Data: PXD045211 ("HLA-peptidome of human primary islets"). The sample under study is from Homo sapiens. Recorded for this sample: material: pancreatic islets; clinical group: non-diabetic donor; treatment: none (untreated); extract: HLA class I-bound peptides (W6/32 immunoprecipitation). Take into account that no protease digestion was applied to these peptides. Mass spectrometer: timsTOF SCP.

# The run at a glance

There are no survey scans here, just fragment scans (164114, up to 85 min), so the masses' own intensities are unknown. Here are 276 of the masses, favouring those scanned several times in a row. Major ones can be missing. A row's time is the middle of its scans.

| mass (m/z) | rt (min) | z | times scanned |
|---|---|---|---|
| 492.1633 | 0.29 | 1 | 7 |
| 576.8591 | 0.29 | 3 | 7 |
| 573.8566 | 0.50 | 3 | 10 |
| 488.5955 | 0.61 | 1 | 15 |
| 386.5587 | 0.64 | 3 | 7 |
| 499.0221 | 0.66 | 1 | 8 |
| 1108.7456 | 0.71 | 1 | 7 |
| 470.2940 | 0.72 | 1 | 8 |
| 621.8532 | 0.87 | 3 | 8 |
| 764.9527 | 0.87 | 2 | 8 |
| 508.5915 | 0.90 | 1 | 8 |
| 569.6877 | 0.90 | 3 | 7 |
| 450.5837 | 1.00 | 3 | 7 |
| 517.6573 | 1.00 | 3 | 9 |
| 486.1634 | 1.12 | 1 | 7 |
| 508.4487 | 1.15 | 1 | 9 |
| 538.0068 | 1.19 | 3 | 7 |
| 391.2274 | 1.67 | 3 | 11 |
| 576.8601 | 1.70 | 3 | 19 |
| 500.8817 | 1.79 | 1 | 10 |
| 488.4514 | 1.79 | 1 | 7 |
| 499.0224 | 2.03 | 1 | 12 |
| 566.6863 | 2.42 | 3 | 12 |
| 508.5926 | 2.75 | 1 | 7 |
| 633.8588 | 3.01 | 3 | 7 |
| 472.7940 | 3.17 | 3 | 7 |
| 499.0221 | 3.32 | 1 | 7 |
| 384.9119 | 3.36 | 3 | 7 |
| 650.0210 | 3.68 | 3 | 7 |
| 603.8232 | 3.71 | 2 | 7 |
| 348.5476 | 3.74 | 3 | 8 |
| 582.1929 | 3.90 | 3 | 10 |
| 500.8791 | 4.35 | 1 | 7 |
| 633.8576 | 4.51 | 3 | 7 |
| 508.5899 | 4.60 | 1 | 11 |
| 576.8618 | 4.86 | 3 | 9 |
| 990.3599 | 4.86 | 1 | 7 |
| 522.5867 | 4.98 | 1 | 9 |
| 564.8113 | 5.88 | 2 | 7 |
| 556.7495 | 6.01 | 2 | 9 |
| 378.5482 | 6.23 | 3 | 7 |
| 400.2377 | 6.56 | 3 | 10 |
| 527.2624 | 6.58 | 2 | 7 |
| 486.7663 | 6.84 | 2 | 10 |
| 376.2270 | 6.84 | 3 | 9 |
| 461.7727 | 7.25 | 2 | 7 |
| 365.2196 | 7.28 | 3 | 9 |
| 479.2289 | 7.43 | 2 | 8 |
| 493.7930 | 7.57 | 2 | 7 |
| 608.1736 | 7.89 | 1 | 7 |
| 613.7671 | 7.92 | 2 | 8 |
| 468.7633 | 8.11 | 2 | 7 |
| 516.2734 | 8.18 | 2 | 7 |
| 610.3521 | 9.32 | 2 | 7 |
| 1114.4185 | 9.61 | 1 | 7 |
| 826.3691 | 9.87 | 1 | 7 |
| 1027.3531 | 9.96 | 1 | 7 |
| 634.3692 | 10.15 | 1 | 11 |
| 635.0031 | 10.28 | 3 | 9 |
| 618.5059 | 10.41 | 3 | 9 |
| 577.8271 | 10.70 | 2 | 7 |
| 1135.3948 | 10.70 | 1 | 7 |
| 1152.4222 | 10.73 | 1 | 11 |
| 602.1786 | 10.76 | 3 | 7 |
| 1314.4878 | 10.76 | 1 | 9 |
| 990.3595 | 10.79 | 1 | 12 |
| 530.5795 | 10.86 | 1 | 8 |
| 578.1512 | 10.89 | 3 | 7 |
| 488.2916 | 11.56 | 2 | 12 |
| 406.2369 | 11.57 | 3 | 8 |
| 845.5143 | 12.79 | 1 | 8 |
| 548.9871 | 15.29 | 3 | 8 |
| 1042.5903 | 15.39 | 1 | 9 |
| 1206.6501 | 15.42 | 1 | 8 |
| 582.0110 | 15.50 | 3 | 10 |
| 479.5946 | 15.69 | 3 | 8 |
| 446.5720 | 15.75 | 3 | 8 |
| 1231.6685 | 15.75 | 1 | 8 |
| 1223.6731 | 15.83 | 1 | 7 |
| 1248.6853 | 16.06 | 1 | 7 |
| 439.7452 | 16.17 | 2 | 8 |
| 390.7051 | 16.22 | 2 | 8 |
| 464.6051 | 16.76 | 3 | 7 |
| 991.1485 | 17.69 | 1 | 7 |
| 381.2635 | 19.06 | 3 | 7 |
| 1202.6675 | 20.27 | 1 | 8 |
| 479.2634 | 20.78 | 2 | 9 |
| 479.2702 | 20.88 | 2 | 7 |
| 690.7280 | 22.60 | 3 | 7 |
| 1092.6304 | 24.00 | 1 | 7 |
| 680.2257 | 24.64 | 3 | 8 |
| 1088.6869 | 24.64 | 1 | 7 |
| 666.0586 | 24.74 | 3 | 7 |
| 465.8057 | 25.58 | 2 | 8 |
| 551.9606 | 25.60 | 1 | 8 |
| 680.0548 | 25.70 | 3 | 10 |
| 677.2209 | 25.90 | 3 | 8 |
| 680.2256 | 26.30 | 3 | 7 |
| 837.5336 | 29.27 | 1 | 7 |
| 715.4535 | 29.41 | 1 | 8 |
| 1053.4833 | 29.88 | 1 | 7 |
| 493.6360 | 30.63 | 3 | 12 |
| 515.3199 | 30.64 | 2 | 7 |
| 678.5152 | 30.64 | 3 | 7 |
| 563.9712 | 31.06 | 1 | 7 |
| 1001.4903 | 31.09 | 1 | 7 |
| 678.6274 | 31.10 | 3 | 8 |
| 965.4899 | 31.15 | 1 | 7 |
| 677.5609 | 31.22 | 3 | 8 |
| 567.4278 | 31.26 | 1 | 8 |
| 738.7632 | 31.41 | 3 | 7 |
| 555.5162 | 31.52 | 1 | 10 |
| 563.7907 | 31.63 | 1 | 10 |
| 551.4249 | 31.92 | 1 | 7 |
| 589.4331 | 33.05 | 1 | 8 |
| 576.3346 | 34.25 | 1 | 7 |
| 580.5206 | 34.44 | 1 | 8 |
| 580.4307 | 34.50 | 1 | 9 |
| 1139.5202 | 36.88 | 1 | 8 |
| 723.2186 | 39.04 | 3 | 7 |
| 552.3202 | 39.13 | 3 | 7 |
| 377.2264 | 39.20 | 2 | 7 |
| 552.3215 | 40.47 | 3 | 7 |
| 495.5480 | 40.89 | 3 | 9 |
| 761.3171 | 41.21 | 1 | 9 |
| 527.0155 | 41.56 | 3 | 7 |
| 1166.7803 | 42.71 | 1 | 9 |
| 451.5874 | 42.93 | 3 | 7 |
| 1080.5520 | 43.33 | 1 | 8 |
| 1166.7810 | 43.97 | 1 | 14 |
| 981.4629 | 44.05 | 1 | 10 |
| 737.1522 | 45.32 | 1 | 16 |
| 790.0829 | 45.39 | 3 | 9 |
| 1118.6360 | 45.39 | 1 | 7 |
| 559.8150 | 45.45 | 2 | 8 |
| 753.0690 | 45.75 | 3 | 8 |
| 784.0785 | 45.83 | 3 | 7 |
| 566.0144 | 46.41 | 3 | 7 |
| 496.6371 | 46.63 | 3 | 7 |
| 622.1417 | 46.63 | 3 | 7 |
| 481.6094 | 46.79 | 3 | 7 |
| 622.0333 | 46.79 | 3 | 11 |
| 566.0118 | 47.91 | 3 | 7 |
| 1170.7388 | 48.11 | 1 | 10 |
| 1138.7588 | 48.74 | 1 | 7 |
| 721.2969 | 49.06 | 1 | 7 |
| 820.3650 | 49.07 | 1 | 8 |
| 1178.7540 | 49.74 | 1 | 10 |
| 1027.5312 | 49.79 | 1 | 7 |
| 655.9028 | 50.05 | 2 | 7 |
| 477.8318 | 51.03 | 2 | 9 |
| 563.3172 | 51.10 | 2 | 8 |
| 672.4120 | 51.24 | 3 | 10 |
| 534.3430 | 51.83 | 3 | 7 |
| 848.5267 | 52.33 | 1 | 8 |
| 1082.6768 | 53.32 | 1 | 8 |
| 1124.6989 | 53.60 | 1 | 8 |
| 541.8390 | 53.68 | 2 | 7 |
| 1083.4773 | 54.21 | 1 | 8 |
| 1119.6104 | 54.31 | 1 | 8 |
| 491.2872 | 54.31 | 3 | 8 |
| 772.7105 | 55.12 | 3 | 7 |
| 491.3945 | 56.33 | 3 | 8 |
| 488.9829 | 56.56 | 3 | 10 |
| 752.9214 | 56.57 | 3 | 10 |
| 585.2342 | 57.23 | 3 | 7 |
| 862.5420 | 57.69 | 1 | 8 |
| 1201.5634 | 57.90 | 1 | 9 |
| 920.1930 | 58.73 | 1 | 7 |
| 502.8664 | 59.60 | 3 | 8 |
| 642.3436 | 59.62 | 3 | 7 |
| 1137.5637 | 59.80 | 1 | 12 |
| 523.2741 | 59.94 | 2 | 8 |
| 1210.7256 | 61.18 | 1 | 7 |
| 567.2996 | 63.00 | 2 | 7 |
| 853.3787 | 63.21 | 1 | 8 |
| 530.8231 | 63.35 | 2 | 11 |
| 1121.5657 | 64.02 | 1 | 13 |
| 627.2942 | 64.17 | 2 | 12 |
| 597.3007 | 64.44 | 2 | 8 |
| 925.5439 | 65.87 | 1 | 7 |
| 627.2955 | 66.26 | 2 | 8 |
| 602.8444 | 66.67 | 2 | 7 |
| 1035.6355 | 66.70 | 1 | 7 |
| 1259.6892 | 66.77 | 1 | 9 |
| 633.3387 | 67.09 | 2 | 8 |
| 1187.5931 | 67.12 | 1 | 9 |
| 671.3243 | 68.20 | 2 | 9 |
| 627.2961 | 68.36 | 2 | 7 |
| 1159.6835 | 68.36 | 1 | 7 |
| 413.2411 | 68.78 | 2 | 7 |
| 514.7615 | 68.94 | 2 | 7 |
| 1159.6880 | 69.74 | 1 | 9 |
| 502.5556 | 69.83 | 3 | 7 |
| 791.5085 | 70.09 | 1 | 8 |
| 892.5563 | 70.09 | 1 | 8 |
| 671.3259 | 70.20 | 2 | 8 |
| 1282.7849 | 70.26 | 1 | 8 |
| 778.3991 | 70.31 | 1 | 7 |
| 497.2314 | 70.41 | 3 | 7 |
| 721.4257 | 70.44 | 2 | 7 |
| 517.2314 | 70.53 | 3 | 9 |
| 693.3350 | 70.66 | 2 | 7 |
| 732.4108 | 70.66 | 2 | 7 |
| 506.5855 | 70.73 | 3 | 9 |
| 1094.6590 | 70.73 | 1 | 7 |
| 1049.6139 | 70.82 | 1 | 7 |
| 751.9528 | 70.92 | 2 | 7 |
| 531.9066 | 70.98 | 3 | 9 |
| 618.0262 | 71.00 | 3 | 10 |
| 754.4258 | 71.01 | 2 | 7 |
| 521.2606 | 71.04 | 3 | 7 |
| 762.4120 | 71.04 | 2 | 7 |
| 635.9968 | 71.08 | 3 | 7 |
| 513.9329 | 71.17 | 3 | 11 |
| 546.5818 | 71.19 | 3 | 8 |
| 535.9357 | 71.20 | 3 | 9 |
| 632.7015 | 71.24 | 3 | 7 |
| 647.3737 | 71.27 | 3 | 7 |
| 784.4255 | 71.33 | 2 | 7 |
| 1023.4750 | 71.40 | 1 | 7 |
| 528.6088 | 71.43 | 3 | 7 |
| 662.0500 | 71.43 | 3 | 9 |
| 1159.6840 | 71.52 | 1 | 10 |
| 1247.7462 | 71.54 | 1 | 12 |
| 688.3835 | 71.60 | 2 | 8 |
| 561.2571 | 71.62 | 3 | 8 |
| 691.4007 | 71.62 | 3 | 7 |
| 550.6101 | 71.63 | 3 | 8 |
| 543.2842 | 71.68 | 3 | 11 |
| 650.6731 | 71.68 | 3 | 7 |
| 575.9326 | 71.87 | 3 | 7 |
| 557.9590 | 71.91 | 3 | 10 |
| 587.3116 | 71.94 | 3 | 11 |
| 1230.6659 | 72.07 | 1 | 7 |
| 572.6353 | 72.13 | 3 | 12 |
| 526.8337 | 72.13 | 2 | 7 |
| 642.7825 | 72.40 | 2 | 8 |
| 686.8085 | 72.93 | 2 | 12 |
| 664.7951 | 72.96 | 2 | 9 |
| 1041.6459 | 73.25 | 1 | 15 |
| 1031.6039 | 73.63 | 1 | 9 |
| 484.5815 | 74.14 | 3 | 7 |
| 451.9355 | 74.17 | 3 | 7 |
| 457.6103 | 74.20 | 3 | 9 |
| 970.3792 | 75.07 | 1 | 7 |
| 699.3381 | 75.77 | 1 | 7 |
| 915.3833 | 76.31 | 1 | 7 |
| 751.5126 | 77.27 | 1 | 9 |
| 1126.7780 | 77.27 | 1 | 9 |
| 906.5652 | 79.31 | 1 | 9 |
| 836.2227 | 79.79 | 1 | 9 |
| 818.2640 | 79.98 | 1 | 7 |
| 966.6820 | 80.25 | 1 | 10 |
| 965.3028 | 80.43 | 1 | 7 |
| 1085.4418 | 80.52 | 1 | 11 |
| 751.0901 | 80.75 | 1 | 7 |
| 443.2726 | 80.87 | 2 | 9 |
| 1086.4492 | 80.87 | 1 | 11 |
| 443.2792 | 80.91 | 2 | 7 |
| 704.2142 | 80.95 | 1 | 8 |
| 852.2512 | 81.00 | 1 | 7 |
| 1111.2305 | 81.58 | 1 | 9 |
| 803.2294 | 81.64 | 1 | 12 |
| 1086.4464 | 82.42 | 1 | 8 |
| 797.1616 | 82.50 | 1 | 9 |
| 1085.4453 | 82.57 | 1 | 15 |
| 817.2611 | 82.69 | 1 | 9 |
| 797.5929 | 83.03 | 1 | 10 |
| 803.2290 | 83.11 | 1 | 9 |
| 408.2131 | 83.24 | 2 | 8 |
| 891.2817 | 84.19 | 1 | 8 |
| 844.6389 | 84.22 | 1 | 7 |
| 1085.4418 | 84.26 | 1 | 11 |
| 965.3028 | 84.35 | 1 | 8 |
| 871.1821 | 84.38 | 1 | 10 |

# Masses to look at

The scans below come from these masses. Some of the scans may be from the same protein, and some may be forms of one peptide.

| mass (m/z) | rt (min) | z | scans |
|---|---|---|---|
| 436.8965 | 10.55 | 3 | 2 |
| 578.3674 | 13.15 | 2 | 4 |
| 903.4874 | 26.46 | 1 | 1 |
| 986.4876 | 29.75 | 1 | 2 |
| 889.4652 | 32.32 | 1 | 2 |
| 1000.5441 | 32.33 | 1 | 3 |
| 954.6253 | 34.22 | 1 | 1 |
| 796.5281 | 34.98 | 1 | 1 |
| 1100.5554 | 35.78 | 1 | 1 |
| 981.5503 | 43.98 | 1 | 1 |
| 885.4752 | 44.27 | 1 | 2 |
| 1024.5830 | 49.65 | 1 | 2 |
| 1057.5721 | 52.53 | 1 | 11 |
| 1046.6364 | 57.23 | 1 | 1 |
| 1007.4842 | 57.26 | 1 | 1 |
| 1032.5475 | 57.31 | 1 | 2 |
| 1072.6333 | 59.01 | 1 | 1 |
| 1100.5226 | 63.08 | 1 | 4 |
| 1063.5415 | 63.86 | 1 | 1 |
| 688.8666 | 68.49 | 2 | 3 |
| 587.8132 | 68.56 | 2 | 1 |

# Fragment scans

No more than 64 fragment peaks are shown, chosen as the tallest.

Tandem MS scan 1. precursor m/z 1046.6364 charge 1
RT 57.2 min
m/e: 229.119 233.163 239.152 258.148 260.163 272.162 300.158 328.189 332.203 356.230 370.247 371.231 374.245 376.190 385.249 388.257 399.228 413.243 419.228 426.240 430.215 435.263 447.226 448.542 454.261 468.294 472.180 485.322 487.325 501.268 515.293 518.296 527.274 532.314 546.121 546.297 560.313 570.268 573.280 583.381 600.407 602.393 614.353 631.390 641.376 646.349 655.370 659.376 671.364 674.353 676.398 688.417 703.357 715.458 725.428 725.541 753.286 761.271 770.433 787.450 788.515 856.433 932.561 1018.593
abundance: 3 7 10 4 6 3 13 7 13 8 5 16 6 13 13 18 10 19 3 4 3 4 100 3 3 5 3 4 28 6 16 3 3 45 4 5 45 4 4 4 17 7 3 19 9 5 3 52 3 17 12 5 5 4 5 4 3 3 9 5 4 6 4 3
Best hit: FLADIVQKL
Probability correct: 0.99
Other possibilities: n/a
Labelled peaks: 229.12 = DI internal, 233.16 = a2, 300.16 = LAD internal, 328.19 = DIV internal, 332.20 = b3, 356.23 = VQK internal, 370.25 = y3-H2O, 388.26 = y3, 399.23 = ADIV internal, 413.24 = LADI internal, 419.23 = a4, 447.23 = b4, 487.33 = y4, 532.31 = a5, 560.31 = b5, 583.38 = y5-NH3, 600.41 = y5, 631.39 = a6, 641.38 = b6-H2O, 659.38 = b6, 715.46 = y6, 770.43 = b7-NH3, 787.45 = b7

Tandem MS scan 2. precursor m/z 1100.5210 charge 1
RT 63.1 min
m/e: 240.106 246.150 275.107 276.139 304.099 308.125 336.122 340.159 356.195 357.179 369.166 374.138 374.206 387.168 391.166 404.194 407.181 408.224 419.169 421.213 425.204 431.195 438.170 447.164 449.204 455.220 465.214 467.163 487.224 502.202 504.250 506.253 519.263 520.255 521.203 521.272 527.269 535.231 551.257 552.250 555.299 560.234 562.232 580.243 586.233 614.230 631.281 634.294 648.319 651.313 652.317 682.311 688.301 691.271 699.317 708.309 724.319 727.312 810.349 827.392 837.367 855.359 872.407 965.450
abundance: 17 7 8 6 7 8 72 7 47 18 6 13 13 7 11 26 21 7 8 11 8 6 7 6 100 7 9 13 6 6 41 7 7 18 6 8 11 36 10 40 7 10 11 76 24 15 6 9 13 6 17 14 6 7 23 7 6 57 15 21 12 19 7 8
Best hit: DGYLMFQQV
Probability correct: 0.99
Other possibilities: n/a
Labelled peaks: 246.15 = y2, 276.14 = FQ internal, 308.13 = a3, 336.12 = b3, 356.20 = y3-H2O, 374.21 = y3, 404.19 = FQQ internal, 407.18 = MFQ internal, 421.21 = a4, 431.20 = b4-H2O, 449.20 = b4, 465.21 = GYLM internal, 504.25 = y4-NH3, 520.26 = LMFQ internal, 521.27 = y4, 535.23 = MFQQ internal, 552.25 = a5, 562.23 = b5-H2O, 580.24 = b5, 652.32 = y5, 699.32 = a6, 727.31 = b6, 837.37 = b7-H2O, 855.36 = b7, 965.45 = b8-H2O

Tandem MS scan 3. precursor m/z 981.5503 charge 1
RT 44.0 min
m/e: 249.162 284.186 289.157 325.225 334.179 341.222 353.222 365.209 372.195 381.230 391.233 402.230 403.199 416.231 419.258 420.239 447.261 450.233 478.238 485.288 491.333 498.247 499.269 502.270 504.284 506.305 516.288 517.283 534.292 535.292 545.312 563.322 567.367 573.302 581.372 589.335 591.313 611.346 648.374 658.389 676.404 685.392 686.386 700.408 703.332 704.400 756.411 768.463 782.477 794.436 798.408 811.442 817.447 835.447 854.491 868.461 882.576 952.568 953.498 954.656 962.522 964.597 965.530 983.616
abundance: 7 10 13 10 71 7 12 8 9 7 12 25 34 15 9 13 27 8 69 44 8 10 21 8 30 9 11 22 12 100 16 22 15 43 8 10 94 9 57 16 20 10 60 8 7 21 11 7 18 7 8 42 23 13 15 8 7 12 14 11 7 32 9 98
Best hit: GIYIGSIMK
Probability correct: 0.99
Other possibilities: n/a
Labelled peaks: 334.18 = b3, 391.23 = y3, 447.26 = b4, 504.28 = b5, 517.28 = y5-H2O, 535.29 = y5, 563.32 = a6, 573.30 = b6-H2O, 591.31 = b6, 648.37 = y6, 676.40 = a7, 686.39 = b7-H2O, 704.40 = b7, 811.44 = y7, 835.45 = b8

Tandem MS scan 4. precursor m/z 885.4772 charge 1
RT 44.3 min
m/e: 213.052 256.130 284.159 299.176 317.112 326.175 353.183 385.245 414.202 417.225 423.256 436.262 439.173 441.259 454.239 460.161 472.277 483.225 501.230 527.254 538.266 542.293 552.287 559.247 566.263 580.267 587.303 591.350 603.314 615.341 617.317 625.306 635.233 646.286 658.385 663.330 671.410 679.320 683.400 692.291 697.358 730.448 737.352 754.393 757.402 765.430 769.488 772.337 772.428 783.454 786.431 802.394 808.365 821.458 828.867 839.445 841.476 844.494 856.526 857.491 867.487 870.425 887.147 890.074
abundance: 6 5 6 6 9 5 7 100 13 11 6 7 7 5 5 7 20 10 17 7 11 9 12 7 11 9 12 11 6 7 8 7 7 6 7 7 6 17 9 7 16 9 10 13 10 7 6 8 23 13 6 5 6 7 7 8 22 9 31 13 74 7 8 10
Best hit: ALNDSPVGL
Probability correct: 0.99
Other possibilities: n/a
Labelled peaks: 284.16 = SPV internal, 299.18 = b3, 317.11 = NDS internal, 385.25 = y4, 414.20 = b4, 472.28 = y5, 483.23 = b5-H2O, 501.23 = b5, 580.27 = b6-H2O, 587.30 = y6, 697.36 = b7, 737.35 = b8-NH3, 754.39 = b8, 867.49 = parent-H2O

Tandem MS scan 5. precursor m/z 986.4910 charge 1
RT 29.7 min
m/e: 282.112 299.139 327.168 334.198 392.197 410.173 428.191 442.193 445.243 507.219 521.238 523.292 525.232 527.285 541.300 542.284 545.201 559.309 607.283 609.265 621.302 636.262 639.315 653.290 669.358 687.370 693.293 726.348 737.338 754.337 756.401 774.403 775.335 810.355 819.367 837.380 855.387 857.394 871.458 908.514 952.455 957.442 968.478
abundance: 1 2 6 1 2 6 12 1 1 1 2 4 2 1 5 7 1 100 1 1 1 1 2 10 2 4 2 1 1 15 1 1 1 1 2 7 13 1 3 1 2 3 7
Best hit: DPSQPQTTI
Probability correct: 0.99
Other possibilities: n/a
Labelled peaks: 327.17 = PQT internal, 334.20 = y3, 410.17 = b4-H2O, 507.22 = b5-H2O, 525.23 = b5, 541.30 = y5-H2O, 542.28 = y5-NH3, 559.31 = y5, 636.26 = b6-NH3, 639.32 = PSQPQT internal, 653.29 = b6, 669.36 = y6-H2O, 687.37 = y6, 726.35 = a7, 754.34 = b7, 774.40 = y7, 837.38 = b8-H2O, 855.39 = b8, 871.46 = y8, 968.48 = parent-H2O

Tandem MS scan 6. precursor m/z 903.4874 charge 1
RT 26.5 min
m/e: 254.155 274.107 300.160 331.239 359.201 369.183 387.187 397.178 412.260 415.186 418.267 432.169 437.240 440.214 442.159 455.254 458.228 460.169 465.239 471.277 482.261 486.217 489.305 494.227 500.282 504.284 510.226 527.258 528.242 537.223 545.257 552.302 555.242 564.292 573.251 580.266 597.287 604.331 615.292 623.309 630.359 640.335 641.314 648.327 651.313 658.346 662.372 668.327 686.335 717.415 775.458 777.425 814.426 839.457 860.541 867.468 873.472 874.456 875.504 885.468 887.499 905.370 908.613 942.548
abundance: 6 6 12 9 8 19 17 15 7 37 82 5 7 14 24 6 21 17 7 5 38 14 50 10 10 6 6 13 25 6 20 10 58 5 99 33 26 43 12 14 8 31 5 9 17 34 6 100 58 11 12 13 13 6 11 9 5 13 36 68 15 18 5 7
Best hit: GEIDASLKA
Probability correct: 0.99
Other possibilities: n/a
Labelled peaks: 274.11 = DAS internal, 300.16 = b3, 331.24 = y3, 387.19 = a4, 397.18 = b4-H2O, 415.19 = b4, 418.27 = y4, 458.23 = a5, 486.22 = b5, 489.31 = y5, 545.26 = a6, 555.24 = b6-H2O, 573.25 = b6, 604.33 = y6, 658.35 = a7, 668.33 = b7-H2O, 686.34 = b7, 717.42 = y7, 814.43 = b8, 885.47 = parent-H2O

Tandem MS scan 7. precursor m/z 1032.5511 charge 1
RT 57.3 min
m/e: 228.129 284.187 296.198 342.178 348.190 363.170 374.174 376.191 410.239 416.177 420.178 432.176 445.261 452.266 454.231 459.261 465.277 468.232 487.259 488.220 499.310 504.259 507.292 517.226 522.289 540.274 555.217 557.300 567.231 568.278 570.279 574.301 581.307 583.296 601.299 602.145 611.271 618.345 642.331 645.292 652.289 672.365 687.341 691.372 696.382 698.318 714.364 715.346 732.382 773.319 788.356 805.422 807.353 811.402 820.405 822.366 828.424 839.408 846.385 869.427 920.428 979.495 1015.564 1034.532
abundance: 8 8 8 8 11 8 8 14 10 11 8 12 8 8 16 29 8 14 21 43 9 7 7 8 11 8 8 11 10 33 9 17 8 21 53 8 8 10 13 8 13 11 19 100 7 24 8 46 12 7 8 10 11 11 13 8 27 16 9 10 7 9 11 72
Best hit: NLNPEFISV
Probability correct: 0.99
Other possibilities: n/a
Labelled peaks: 228.13 = b2, 342.18 = b3, 348.19 = FIS internal, 374.17 = PEF internal, 454.23 = LNPE internal, 465.28 = y4, 487.26 = PEFI internal, 488.22 = NPEF internal, 540.27 = a5, 568.28 = b5, 691.37 = y6, 698.32 = b6-NH3, 715.35 = b6, 805.42 = y7, 811.40 = b7-NH3, 828.42 = b7

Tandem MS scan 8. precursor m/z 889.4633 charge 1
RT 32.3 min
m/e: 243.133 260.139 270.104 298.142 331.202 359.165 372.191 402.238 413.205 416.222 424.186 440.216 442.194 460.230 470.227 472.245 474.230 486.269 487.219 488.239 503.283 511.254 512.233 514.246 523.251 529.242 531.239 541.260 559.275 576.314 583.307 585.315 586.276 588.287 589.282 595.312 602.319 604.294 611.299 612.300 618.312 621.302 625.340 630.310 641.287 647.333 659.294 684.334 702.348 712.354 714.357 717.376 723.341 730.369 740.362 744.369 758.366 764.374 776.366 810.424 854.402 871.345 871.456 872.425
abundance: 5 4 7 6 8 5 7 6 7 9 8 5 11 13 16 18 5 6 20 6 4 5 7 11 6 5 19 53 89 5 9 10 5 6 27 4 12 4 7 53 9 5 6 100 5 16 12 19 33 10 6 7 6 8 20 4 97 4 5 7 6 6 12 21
Best hit: TAVDTAAQI
Probability correct: 0.99
Other possibilities: n/a
Labelled peaks: 331.20 = y3, 372.19 = TAAQ internal, 402.24 = y4, 470.23 = b5-H2O, 486.27 = y5-NH3, 488.24 = b5, 503.28 = y5, 541.26 = b6-H2O, 559.28 = b6, 602.32 = a7, 612.30 = b7-H2O, 618.31 = y6, 630.31 = b7, 717.38 = y7, 730.37 = a8, 740.36 = b8-H2O, 758.37 = b8, 871.46 = parent-H2O, 872.43 = parent-NH3

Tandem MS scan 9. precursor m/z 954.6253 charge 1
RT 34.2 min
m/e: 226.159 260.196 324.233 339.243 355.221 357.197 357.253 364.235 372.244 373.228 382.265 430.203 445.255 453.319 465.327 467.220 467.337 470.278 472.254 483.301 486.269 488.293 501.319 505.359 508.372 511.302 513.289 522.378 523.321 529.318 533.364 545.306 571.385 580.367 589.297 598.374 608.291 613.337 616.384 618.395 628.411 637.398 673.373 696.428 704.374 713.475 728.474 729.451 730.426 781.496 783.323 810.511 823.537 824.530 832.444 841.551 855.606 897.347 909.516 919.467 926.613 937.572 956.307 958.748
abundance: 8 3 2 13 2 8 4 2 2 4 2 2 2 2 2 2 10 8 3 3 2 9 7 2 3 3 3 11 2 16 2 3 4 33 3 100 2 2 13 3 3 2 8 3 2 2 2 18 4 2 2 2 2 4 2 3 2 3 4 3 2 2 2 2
Best hit: PKIKMPKI
Probability correct: 0.99
Other possibilities: n/a
Labelled peaks: 226.16 = b2, 260.20 = y2, 339.24 = b3, 357.20 = KMP internal, 357.25 = y3, 373.23 = IKM internal, 467.34 = b4, 470.28 = y4-H2O, 488.29 = y4, 501.32 = KIKM internal, 580.37 = b5-H2O, 598.37 = b5, 616.38 = y5, 729.45 = y6, 823.54 = b7, 937.57 = parent-NH3

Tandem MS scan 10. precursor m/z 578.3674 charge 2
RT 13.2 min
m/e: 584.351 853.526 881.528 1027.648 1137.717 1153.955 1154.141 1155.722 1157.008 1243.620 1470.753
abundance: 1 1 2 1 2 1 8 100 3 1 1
Best hit: RISNLPTVKK
Probability correct: 0.60
Other possibilities: n/a
Labelled peaks: 584.35 = b5, 853.53 = a8, 881.53 = b8, 1155.72 = parent

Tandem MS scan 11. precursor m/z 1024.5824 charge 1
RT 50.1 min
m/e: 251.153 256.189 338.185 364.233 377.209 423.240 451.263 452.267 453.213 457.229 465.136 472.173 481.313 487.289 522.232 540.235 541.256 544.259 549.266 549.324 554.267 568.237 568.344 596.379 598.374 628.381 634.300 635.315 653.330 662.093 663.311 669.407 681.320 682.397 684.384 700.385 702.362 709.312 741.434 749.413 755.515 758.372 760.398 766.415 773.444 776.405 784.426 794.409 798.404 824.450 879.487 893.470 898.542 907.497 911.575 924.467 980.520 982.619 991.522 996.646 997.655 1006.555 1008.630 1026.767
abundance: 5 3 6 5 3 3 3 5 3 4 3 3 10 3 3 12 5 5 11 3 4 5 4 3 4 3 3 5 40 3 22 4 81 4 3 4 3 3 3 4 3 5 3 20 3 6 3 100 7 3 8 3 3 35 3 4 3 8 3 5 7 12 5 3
Best hit: ILDDSHLLV
Probability correct: 0.99
Other possibilities: n/a
Labelled peaks: 251.15 = HL internal, 338.19 = SHL internal, 364.23 = HLL internal, 451.26 = SHLL internal, 453.21 = DSHL internal, 457.23 = b4, 481.31 = y4, 544.26 = b5, 568.34 = y5, 653.33 = a6, 663.31 = b6-H2O, 681.32 = b6, 766.42 = a7, 776.41 = b7-H2O, 794.41 = b7, 798.40 = y7, 879.49 = a8, 893.47 = y8-H2O, 907.50 = b8, 1006.56 = parent-H2O

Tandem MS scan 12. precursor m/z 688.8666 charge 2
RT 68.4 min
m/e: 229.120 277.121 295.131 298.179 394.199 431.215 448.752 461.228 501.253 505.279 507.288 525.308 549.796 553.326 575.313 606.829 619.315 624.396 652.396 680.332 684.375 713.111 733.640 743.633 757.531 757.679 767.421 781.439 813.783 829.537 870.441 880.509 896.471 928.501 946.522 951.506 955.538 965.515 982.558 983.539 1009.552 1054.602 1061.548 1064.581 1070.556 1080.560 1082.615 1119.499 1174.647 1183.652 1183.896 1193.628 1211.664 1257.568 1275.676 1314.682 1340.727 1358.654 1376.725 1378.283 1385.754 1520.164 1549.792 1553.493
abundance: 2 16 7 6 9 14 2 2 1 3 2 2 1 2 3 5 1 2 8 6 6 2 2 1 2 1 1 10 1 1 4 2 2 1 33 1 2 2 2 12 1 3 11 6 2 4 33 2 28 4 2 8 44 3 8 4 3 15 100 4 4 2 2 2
Best hit: TTIDPRWLVEF
Probability correct: 0.99
Other possibilities: n/a
Labelled peaks: 229.12 = ID internal, 277.12 = y2-H2O, 295.13 = y2, 298.18 = b3-H2O, 394.20 = y3, 431.22 = b4, 507.29 = y4, 553.33 = PRWL internal, 652.40 = PRWLV internal, 684.38 = b6, 781.44 = PRWLVE internal, 870.44 = b7, 928.50 = y7-H2O, 946.52 = y7, 955.54 = a8, 965.52 = b8-H2O, 983.54 = b8, 1054.60 = a9, 1061.55 = y8, 1064.58 = b9-H2O, 1082.62 = b9, 1174.65 = y9, 1183.65 = a10, 1193.63 = b10-H2O, 1211.66 = b10, 1275.68 = y10, 1376.73 = parent

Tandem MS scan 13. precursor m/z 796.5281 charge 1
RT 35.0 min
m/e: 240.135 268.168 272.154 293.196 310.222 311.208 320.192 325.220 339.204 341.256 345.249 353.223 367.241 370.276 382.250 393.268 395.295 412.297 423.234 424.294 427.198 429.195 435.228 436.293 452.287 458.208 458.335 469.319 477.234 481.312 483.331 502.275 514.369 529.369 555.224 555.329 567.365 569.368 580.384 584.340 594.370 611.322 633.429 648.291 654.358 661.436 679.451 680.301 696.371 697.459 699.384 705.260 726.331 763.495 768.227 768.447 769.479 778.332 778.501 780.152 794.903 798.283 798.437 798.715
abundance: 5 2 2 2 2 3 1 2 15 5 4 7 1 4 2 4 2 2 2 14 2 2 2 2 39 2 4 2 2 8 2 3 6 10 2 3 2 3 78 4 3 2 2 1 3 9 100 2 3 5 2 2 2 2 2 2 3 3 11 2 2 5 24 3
Best hit: VPAALKVV
Probability correct: 0.99
Other possibilities: n/a
Labelled peaks: 240.14 = PAA internal, 268.17 = b3, 311.21 = a4, 339.20 = b4, 341.26 = LKV internal, 345.25 = y3, 353.22 = PAAL internal, 412.30 = ALKV internal, 424.29 = a5, 452.29 = b5, 458.34 = y4, 481.31 = PAALK internal, 529.37 = y5, 580.38 = b6, 661.44 = b7-H2O, 679.45 = b7, 697.46 = y7

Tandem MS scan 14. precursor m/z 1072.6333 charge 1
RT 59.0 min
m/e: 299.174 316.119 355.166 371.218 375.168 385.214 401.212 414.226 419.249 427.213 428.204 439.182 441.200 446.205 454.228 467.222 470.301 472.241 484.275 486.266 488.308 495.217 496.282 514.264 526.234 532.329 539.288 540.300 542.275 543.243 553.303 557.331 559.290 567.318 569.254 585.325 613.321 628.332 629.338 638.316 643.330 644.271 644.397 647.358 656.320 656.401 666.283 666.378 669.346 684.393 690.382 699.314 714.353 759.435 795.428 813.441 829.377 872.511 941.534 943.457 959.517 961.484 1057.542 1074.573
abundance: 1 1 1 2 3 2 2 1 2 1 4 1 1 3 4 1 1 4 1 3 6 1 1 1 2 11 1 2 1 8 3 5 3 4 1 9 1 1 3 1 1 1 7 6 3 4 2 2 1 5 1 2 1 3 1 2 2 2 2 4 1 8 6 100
Best hit: SLLDGVVEKL
Probability correct: 0.99
Other possibilities: n/a
Labelled peaks: 470.30 = y4-H2O, 488.31 = y4, 557.33 = a6, 567.32 = b6-H2O, 585.33 = b6, 644.40 = y6, 656.40 = a7, 666.38 = b7-H2O, 684.39 = b7, 759.44 = y7, 795.43 = b8-H2O, 813.44 = b8, 872.51 = y8, 941.53 = b9

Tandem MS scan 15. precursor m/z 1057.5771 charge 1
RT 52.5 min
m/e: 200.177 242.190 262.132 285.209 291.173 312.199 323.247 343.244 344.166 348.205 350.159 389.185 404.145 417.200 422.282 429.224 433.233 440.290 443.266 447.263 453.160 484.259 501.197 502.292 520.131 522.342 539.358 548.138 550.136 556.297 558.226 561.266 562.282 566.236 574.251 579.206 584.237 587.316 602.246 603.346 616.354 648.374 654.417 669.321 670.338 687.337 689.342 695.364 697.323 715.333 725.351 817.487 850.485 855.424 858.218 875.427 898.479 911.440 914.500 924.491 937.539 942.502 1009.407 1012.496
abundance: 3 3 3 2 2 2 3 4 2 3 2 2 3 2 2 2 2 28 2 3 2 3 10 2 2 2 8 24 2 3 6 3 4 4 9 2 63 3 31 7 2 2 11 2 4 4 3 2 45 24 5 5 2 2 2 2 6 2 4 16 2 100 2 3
Best hit: (-17.03)-QEYPTLKVP
Probability correct: 0.99
Other possibilities: n/a
Labelled peaks: 242.19 = LK internal, 343.24 = y3, 404.15 = b3, 440.29 = PTLK internal, 501.20 = b4, 539.36 = y5-H2O, 574.25 = a5, 584.24 = b5-H2O, 602.25 = b5, 654.42 = y6, 687.34 = a6, 697.32 = b6-H2O, 715.33 = b6, 817.49 = y7, 914.50 = a8, 924.49 = b8-H2O, 942.50 = b8

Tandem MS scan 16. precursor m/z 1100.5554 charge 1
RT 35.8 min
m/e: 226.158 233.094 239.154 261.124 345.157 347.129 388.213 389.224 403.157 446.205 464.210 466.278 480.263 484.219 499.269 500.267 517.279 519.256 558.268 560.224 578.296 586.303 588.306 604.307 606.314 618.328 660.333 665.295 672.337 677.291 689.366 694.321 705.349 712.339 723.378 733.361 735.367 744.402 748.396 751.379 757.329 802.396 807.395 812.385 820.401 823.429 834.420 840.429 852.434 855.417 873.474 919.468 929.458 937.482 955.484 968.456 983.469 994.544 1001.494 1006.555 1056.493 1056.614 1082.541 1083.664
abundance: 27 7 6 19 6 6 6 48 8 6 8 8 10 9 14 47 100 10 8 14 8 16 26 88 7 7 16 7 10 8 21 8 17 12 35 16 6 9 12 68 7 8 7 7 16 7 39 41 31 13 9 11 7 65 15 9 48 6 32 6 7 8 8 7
Best hit: YPKQSFTMV
Probability correct: 0.99
Other possibilities: n/a
Labelled peaks: 226.16 = PK internal, 233.09 = TM internal, 261.12 = b2, 389.22 = b3, 464.21 = QSFT internal, 499.27 = b4-H2O, 517.28 = b4, 586.30 = b5-H2O, 604.31 = b5, 689.37 = PKQSFT internal, 694.32 = y6-H2O, 712.34 = y6, 723.38 = a6, 733.36 = b6-H2O, 751.38 = b6, 834.42 = b7-H2O, 840.43 = y7, 852.43 = b7, 919.47 = y8-H2O, 937.48 = y8, 955.48 = a8, 983.47 = b8, 1082.54 = parent-H2O

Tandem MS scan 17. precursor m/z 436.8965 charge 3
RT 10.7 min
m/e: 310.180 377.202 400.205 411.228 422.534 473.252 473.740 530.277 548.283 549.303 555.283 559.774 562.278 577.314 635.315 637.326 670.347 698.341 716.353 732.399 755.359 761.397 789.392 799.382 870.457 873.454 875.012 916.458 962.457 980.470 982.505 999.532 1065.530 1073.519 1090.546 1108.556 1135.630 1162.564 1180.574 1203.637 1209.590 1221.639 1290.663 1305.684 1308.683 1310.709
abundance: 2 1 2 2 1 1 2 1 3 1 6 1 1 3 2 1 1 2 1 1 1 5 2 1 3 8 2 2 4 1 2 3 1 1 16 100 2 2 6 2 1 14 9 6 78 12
Best hit: SIYRGPSHTYK
Probability correct: 0.99
Other possibilities: n/a
Labelled peaks: 310.18 = y2, 411.23 = y3, 473.25 = y8^2, 530.28 = y4-H2O, 548.28 = y4, 577.31 = b5, 635.32 = y5, 761.40 = b7, 789.39 = y7, 1090.55 = y9-H2O, 1108.56 = y9, 1162.56 = b10, 1203.64 = y10-H2O, 1221.64 = y10, 1308.68 = parent

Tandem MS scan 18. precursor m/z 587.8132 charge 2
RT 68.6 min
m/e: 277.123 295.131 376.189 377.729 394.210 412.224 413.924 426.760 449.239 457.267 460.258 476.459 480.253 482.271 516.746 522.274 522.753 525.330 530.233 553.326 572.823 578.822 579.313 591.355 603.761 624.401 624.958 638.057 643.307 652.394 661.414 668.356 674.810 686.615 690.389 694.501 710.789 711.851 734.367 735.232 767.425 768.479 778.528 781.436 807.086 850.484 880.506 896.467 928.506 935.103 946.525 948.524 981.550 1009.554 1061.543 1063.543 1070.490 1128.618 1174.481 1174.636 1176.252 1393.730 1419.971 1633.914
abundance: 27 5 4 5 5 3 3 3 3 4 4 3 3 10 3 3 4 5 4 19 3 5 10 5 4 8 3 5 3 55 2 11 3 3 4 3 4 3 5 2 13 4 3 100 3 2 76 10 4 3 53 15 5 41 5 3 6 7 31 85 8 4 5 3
Compared with scan 12, the neutral mass is about 202.11 Da lighter. The peaks in common include scan 12's y2, y7 and y8. Shifted by that mass: scan 12's b6 to 482.27 (b4 here), b8 to 781.44 (b6 here), b9 to 880.51 (b7 here), b10 to 1009.55 (b8 here).
Best hit: IDPRWLVEF
Probability correct: 0.99
Other possibilities: n/a
Labelled peaks: 277.12 = y2-H2O, 295.13 = y2, 376.19 = y3-H2O, 394.21 = y3, 482.27 = b4, 522.27 = y8-H2O^2, 522.75 = y8-NH3^2, 553.33 = PRWL internal, 578.82 = parent-H2O^2, 579.31 = parent-NH3^2, 652.39 = PRWLV internal, 668.36 = b5, 781.44 = b6, 880.51 = b7, 928.51 = y7-H2O, 946.53 = y7, 981.55 = a8, 1009.55 = b8, 1061.54 = y8, 1174.64 = parent

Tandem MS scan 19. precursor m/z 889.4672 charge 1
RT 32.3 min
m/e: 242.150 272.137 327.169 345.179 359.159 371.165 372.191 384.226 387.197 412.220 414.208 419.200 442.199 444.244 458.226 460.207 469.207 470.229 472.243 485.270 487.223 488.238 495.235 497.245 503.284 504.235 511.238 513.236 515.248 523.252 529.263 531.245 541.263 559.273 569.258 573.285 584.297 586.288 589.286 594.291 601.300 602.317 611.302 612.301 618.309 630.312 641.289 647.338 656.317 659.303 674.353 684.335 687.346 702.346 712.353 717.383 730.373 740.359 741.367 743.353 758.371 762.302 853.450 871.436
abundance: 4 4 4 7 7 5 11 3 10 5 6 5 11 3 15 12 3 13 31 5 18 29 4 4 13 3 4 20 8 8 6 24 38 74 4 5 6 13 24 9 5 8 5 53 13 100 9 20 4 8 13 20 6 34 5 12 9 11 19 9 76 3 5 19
The same precursor as scan 8 and at about the same time. Recurring here: that scan's b5, b6, b7, b8, y5, y6 and y7.
Best hit: TAVDTAAQI
Probability correct: 0.99
Other possibilities: n/a
Labelled peaks: 242.15 = y2-H2O, 359.16 = DTAA internal, 372.19 = TAAQ internal, 384.23 = y4-H2O, 470.23 = b5-H2O, 485.27 = y5-H2O, 488.24 = b5, 503.28 = y5, 541.26 = b6-H2O, 559.27 = b6, 602.32 = a7, 612.30 = b7-H2O, 618.31 = y6, 630.31 = b7, 717.38 = y7, 730.37 = a8, 740.36 = b8-H2O, 758.37 = b8

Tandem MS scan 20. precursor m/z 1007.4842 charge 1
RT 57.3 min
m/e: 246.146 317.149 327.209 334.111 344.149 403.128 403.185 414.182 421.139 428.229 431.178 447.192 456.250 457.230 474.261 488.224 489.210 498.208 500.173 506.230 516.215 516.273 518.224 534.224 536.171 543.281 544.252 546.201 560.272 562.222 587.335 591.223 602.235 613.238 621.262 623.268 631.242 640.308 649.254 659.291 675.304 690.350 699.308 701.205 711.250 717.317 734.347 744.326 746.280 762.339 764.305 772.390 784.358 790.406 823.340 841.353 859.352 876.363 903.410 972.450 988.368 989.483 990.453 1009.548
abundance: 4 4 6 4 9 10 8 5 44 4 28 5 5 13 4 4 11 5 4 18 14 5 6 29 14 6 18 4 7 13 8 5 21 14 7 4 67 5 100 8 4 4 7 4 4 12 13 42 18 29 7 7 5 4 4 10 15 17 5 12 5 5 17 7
Best hit: SMSDIDLNL
Probability correct: 0.99
Other possibilities: n/a
Labelled peaks: 246.15 = y2, 334.11 = MSD internal, 344.15 = DID internal, 403.13 = b4-H2O, 421.14 = b4, 431.18 = SDID internal, 447.19 = MSDI internal, 456.25 = y4-H2O, 457.23 = y4-NH3, 474.26 = y4, 506.23 = a5, 516.22 = b5-H2O, 534.22 = b5, 587.34 = y5, 621.26 = a6, 631.24 = b6-H2O, 649.25 = b6, 734.35 = a7, 744.33 = b7-H2O, 762.34 = b7, 772.39 = y7-NH3, 859.35 = b8-NH3, 876.36 = b8, 903.41 = y8-NH3, 989.48 = parent-H2O, 990.45 = parent-NH3

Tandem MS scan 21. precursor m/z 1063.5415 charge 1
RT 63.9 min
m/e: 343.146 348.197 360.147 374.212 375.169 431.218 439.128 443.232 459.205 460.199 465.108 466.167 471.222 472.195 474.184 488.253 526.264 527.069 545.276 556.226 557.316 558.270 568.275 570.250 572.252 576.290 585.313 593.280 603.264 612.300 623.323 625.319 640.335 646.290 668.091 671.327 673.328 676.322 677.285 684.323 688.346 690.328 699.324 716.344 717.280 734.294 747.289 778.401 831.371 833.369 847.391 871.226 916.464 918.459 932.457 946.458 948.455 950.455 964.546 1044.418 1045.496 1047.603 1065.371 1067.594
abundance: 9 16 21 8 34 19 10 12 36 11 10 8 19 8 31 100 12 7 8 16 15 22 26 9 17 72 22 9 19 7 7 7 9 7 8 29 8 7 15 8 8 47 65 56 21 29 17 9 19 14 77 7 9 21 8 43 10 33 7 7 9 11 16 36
Best hit: LPYNPMMVV
Probability correct: 0.99
Other possibilities: n/a
Labelled peaks: 343.15 = NPM internal, 348.20 = y3, 360.15 = PMM internal, 374.21 = b3, 375.17 = PYN internal, 459.21 = PMMV internal, 471.22 = b4-NH3, 474.18 = NPMM internal, 488.25 = b4, 557.32 = a5, 568.28 = b5-NH3, 576.29 = y5, 585.31 = b5, 603.26 = PYNPM internal, 688.35 = a6, 690.33 = y6, 699.32 = b6-NH3, 716.34 = b6, 734.29 = PYNPMM internal, 847.39 = b7, 918.46 = a8, 946.46 = b8, 950.46 = y8

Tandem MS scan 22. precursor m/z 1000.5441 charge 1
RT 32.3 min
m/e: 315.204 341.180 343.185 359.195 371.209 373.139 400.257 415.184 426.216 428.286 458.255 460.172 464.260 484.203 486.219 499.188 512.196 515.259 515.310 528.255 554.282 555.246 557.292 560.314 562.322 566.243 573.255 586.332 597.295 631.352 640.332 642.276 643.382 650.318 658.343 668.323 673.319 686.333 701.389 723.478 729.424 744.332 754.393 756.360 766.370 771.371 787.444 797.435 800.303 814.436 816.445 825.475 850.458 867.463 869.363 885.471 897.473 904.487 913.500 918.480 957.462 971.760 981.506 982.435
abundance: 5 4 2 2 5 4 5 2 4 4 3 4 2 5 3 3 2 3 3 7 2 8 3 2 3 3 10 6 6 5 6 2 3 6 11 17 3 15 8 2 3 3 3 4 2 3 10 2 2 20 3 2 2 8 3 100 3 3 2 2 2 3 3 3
Relative to scan 6, this peptide measures about 97.06 Da heavier. The peaks in common include scan 6's b4, b5, b6, b7 and b8. Shifted by that mass: that scan's y3 to 428.29 (y4 here), y6 to 701.39 (y7 here).
Best hit: GEIDASLKAP
Probability correct: 0.99
Other possibilities: n/a
Labelled peaks: 315.20 = y3, 400.26 = ASLK internal, 415.18 = b4, 428.29 = y4, 486.22 = b5, 515.31 = y5, 555.25 = b6-H2O, 573.26 = b6, 658.34 = a7, 668.32 = b7-H2O, 686.33 = b7, 701.39 = y7, 814.44 = b8, 867.46 = b9-H2O, 885.47 = b9

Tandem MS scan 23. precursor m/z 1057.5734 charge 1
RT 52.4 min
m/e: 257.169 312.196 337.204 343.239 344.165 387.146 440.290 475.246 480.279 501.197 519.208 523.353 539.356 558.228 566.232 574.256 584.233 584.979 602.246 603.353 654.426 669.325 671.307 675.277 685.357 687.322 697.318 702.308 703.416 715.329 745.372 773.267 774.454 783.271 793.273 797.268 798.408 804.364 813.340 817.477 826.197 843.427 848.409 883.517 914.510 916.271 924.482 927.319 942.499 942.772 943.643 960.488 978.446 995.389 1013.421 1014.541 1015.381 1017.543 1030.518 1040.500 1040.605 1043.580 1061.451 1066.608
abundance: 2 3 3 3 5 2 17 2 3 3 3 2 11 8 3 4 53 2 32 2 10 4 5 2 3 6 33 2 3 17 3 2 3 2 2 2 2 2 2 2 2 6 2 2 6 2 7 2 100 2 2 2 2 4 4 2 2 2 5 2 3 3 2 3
Same precursor as scan 15 and at about the same time. The peaks in common include that scan's b4, b5, b6, b8, y3, y6 and y7.
Best hit: (-17.03)-QEYPTLKVP
Probability correct: 0.99
Other possibilities: n/a
Labelled peaks: 312.20 = PTL internal, 343.24 = y3, 440.29 = PTLK internal, 501.20 = b4, 539.36 = y5-H2O, 574.26 = a5, 584.23 = b5-H2O, 602.25 = b5, 654.43 = y6, 697.32 = b6-H2O, 715.33 = b6, 817.48 = y7, 843.43 = b7, 914.51 = a8, 924.48 = b8-H2O, 942.50 = b8

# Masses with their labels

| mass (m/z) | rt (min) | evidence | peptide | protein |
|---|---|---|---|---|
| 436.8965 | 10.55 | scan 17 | SIYRGPSHTYK | FNDC3B |
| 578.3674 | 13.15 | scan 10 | RISNLPTVKK (uncertain) | GSTA1 (or a close relative), if the peptide is right |
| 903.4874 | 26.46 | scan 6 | GEIDASLKA | AHNAK |
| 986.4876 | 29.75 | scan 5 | DPSQPQTTI | EP300 (or a close relative) |
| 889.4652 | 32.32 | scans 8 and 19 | TAVDTAAQI | HLA-E |
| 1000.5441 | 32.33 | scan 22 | GEIDASLKAP | AHNAK |
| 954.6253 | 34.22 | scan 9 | PKIKMPKI | AHNAK |
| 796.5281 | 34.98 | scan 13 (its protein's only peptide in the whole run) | VPAALKVV | RPL13A (or a close relative) (rests on one peptide) |
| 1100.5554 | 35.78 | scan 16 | YPKQSFTMV | LASP1 |
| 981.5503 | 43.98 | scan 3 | GIYIGSIMK | DVL2 (or a close relative) |
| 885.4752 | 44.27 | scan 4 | ALNDSPVGL | EPHX1 |
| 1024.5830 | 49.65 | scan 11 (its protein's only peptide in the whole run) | ILDDSHLLV | AQR (rests on one peptide) |
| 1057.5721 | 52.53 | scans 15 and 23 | (-17.03)-QEYPTLKVP | MAEA |
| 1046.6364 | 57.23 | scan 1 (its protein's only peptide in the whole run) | FLADIVQKL | SACS (rests on one peptide) |
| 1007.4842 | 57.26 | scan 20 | SMSDIDLNL | AHNAK |
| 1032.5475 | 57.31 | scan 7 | NLNPEFISV | TNPO1 (or a close relative) |
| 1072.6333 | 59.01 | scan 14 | SLLDGVVEKL | MAEA |
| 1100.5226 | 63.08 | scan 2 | DGYLMFQQV | GSTA1 (or a close relative) |
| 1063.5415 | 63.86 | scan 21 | LPYNPMMVV | DVL2 |
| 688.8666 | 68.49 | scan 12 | TTIDPRWLVEF | DHX8 |
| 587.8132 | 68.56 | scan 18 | IDPRWLVEF | DHX8 |

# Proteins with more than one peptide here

- Scans 3 and 21: 2 peptides of Segment polarity protein dishevelled homolog DVL-2 (DVL2, O14641). These scans cover residues 293-301 and 675-683 of its 736 residues. 1 of the peptides could also come from a close relative.
- Scans 6, 9, 20 and 22: 4 peptides of Neuroblast differentiation-associated protein AHNAK (AHNAK, Q09666). These scans cover residues 2767-2774, 4520-4528 and 5049-5058 of its 5890 residues.
- Scans 12 and 18: 2 peptides of ATP-dependent RNA helicase DHX8 (DHX8, Q14562). These scans cover residues 1166-1176 of its 1220 residues.
- Scans 14, 15 and 23: 2 peptides of E3 ubiquitin-protein transferase MAEA (MAEA, Q7L5Y9). These scans cover residues 17-25 and 69-78 of its 396 residues.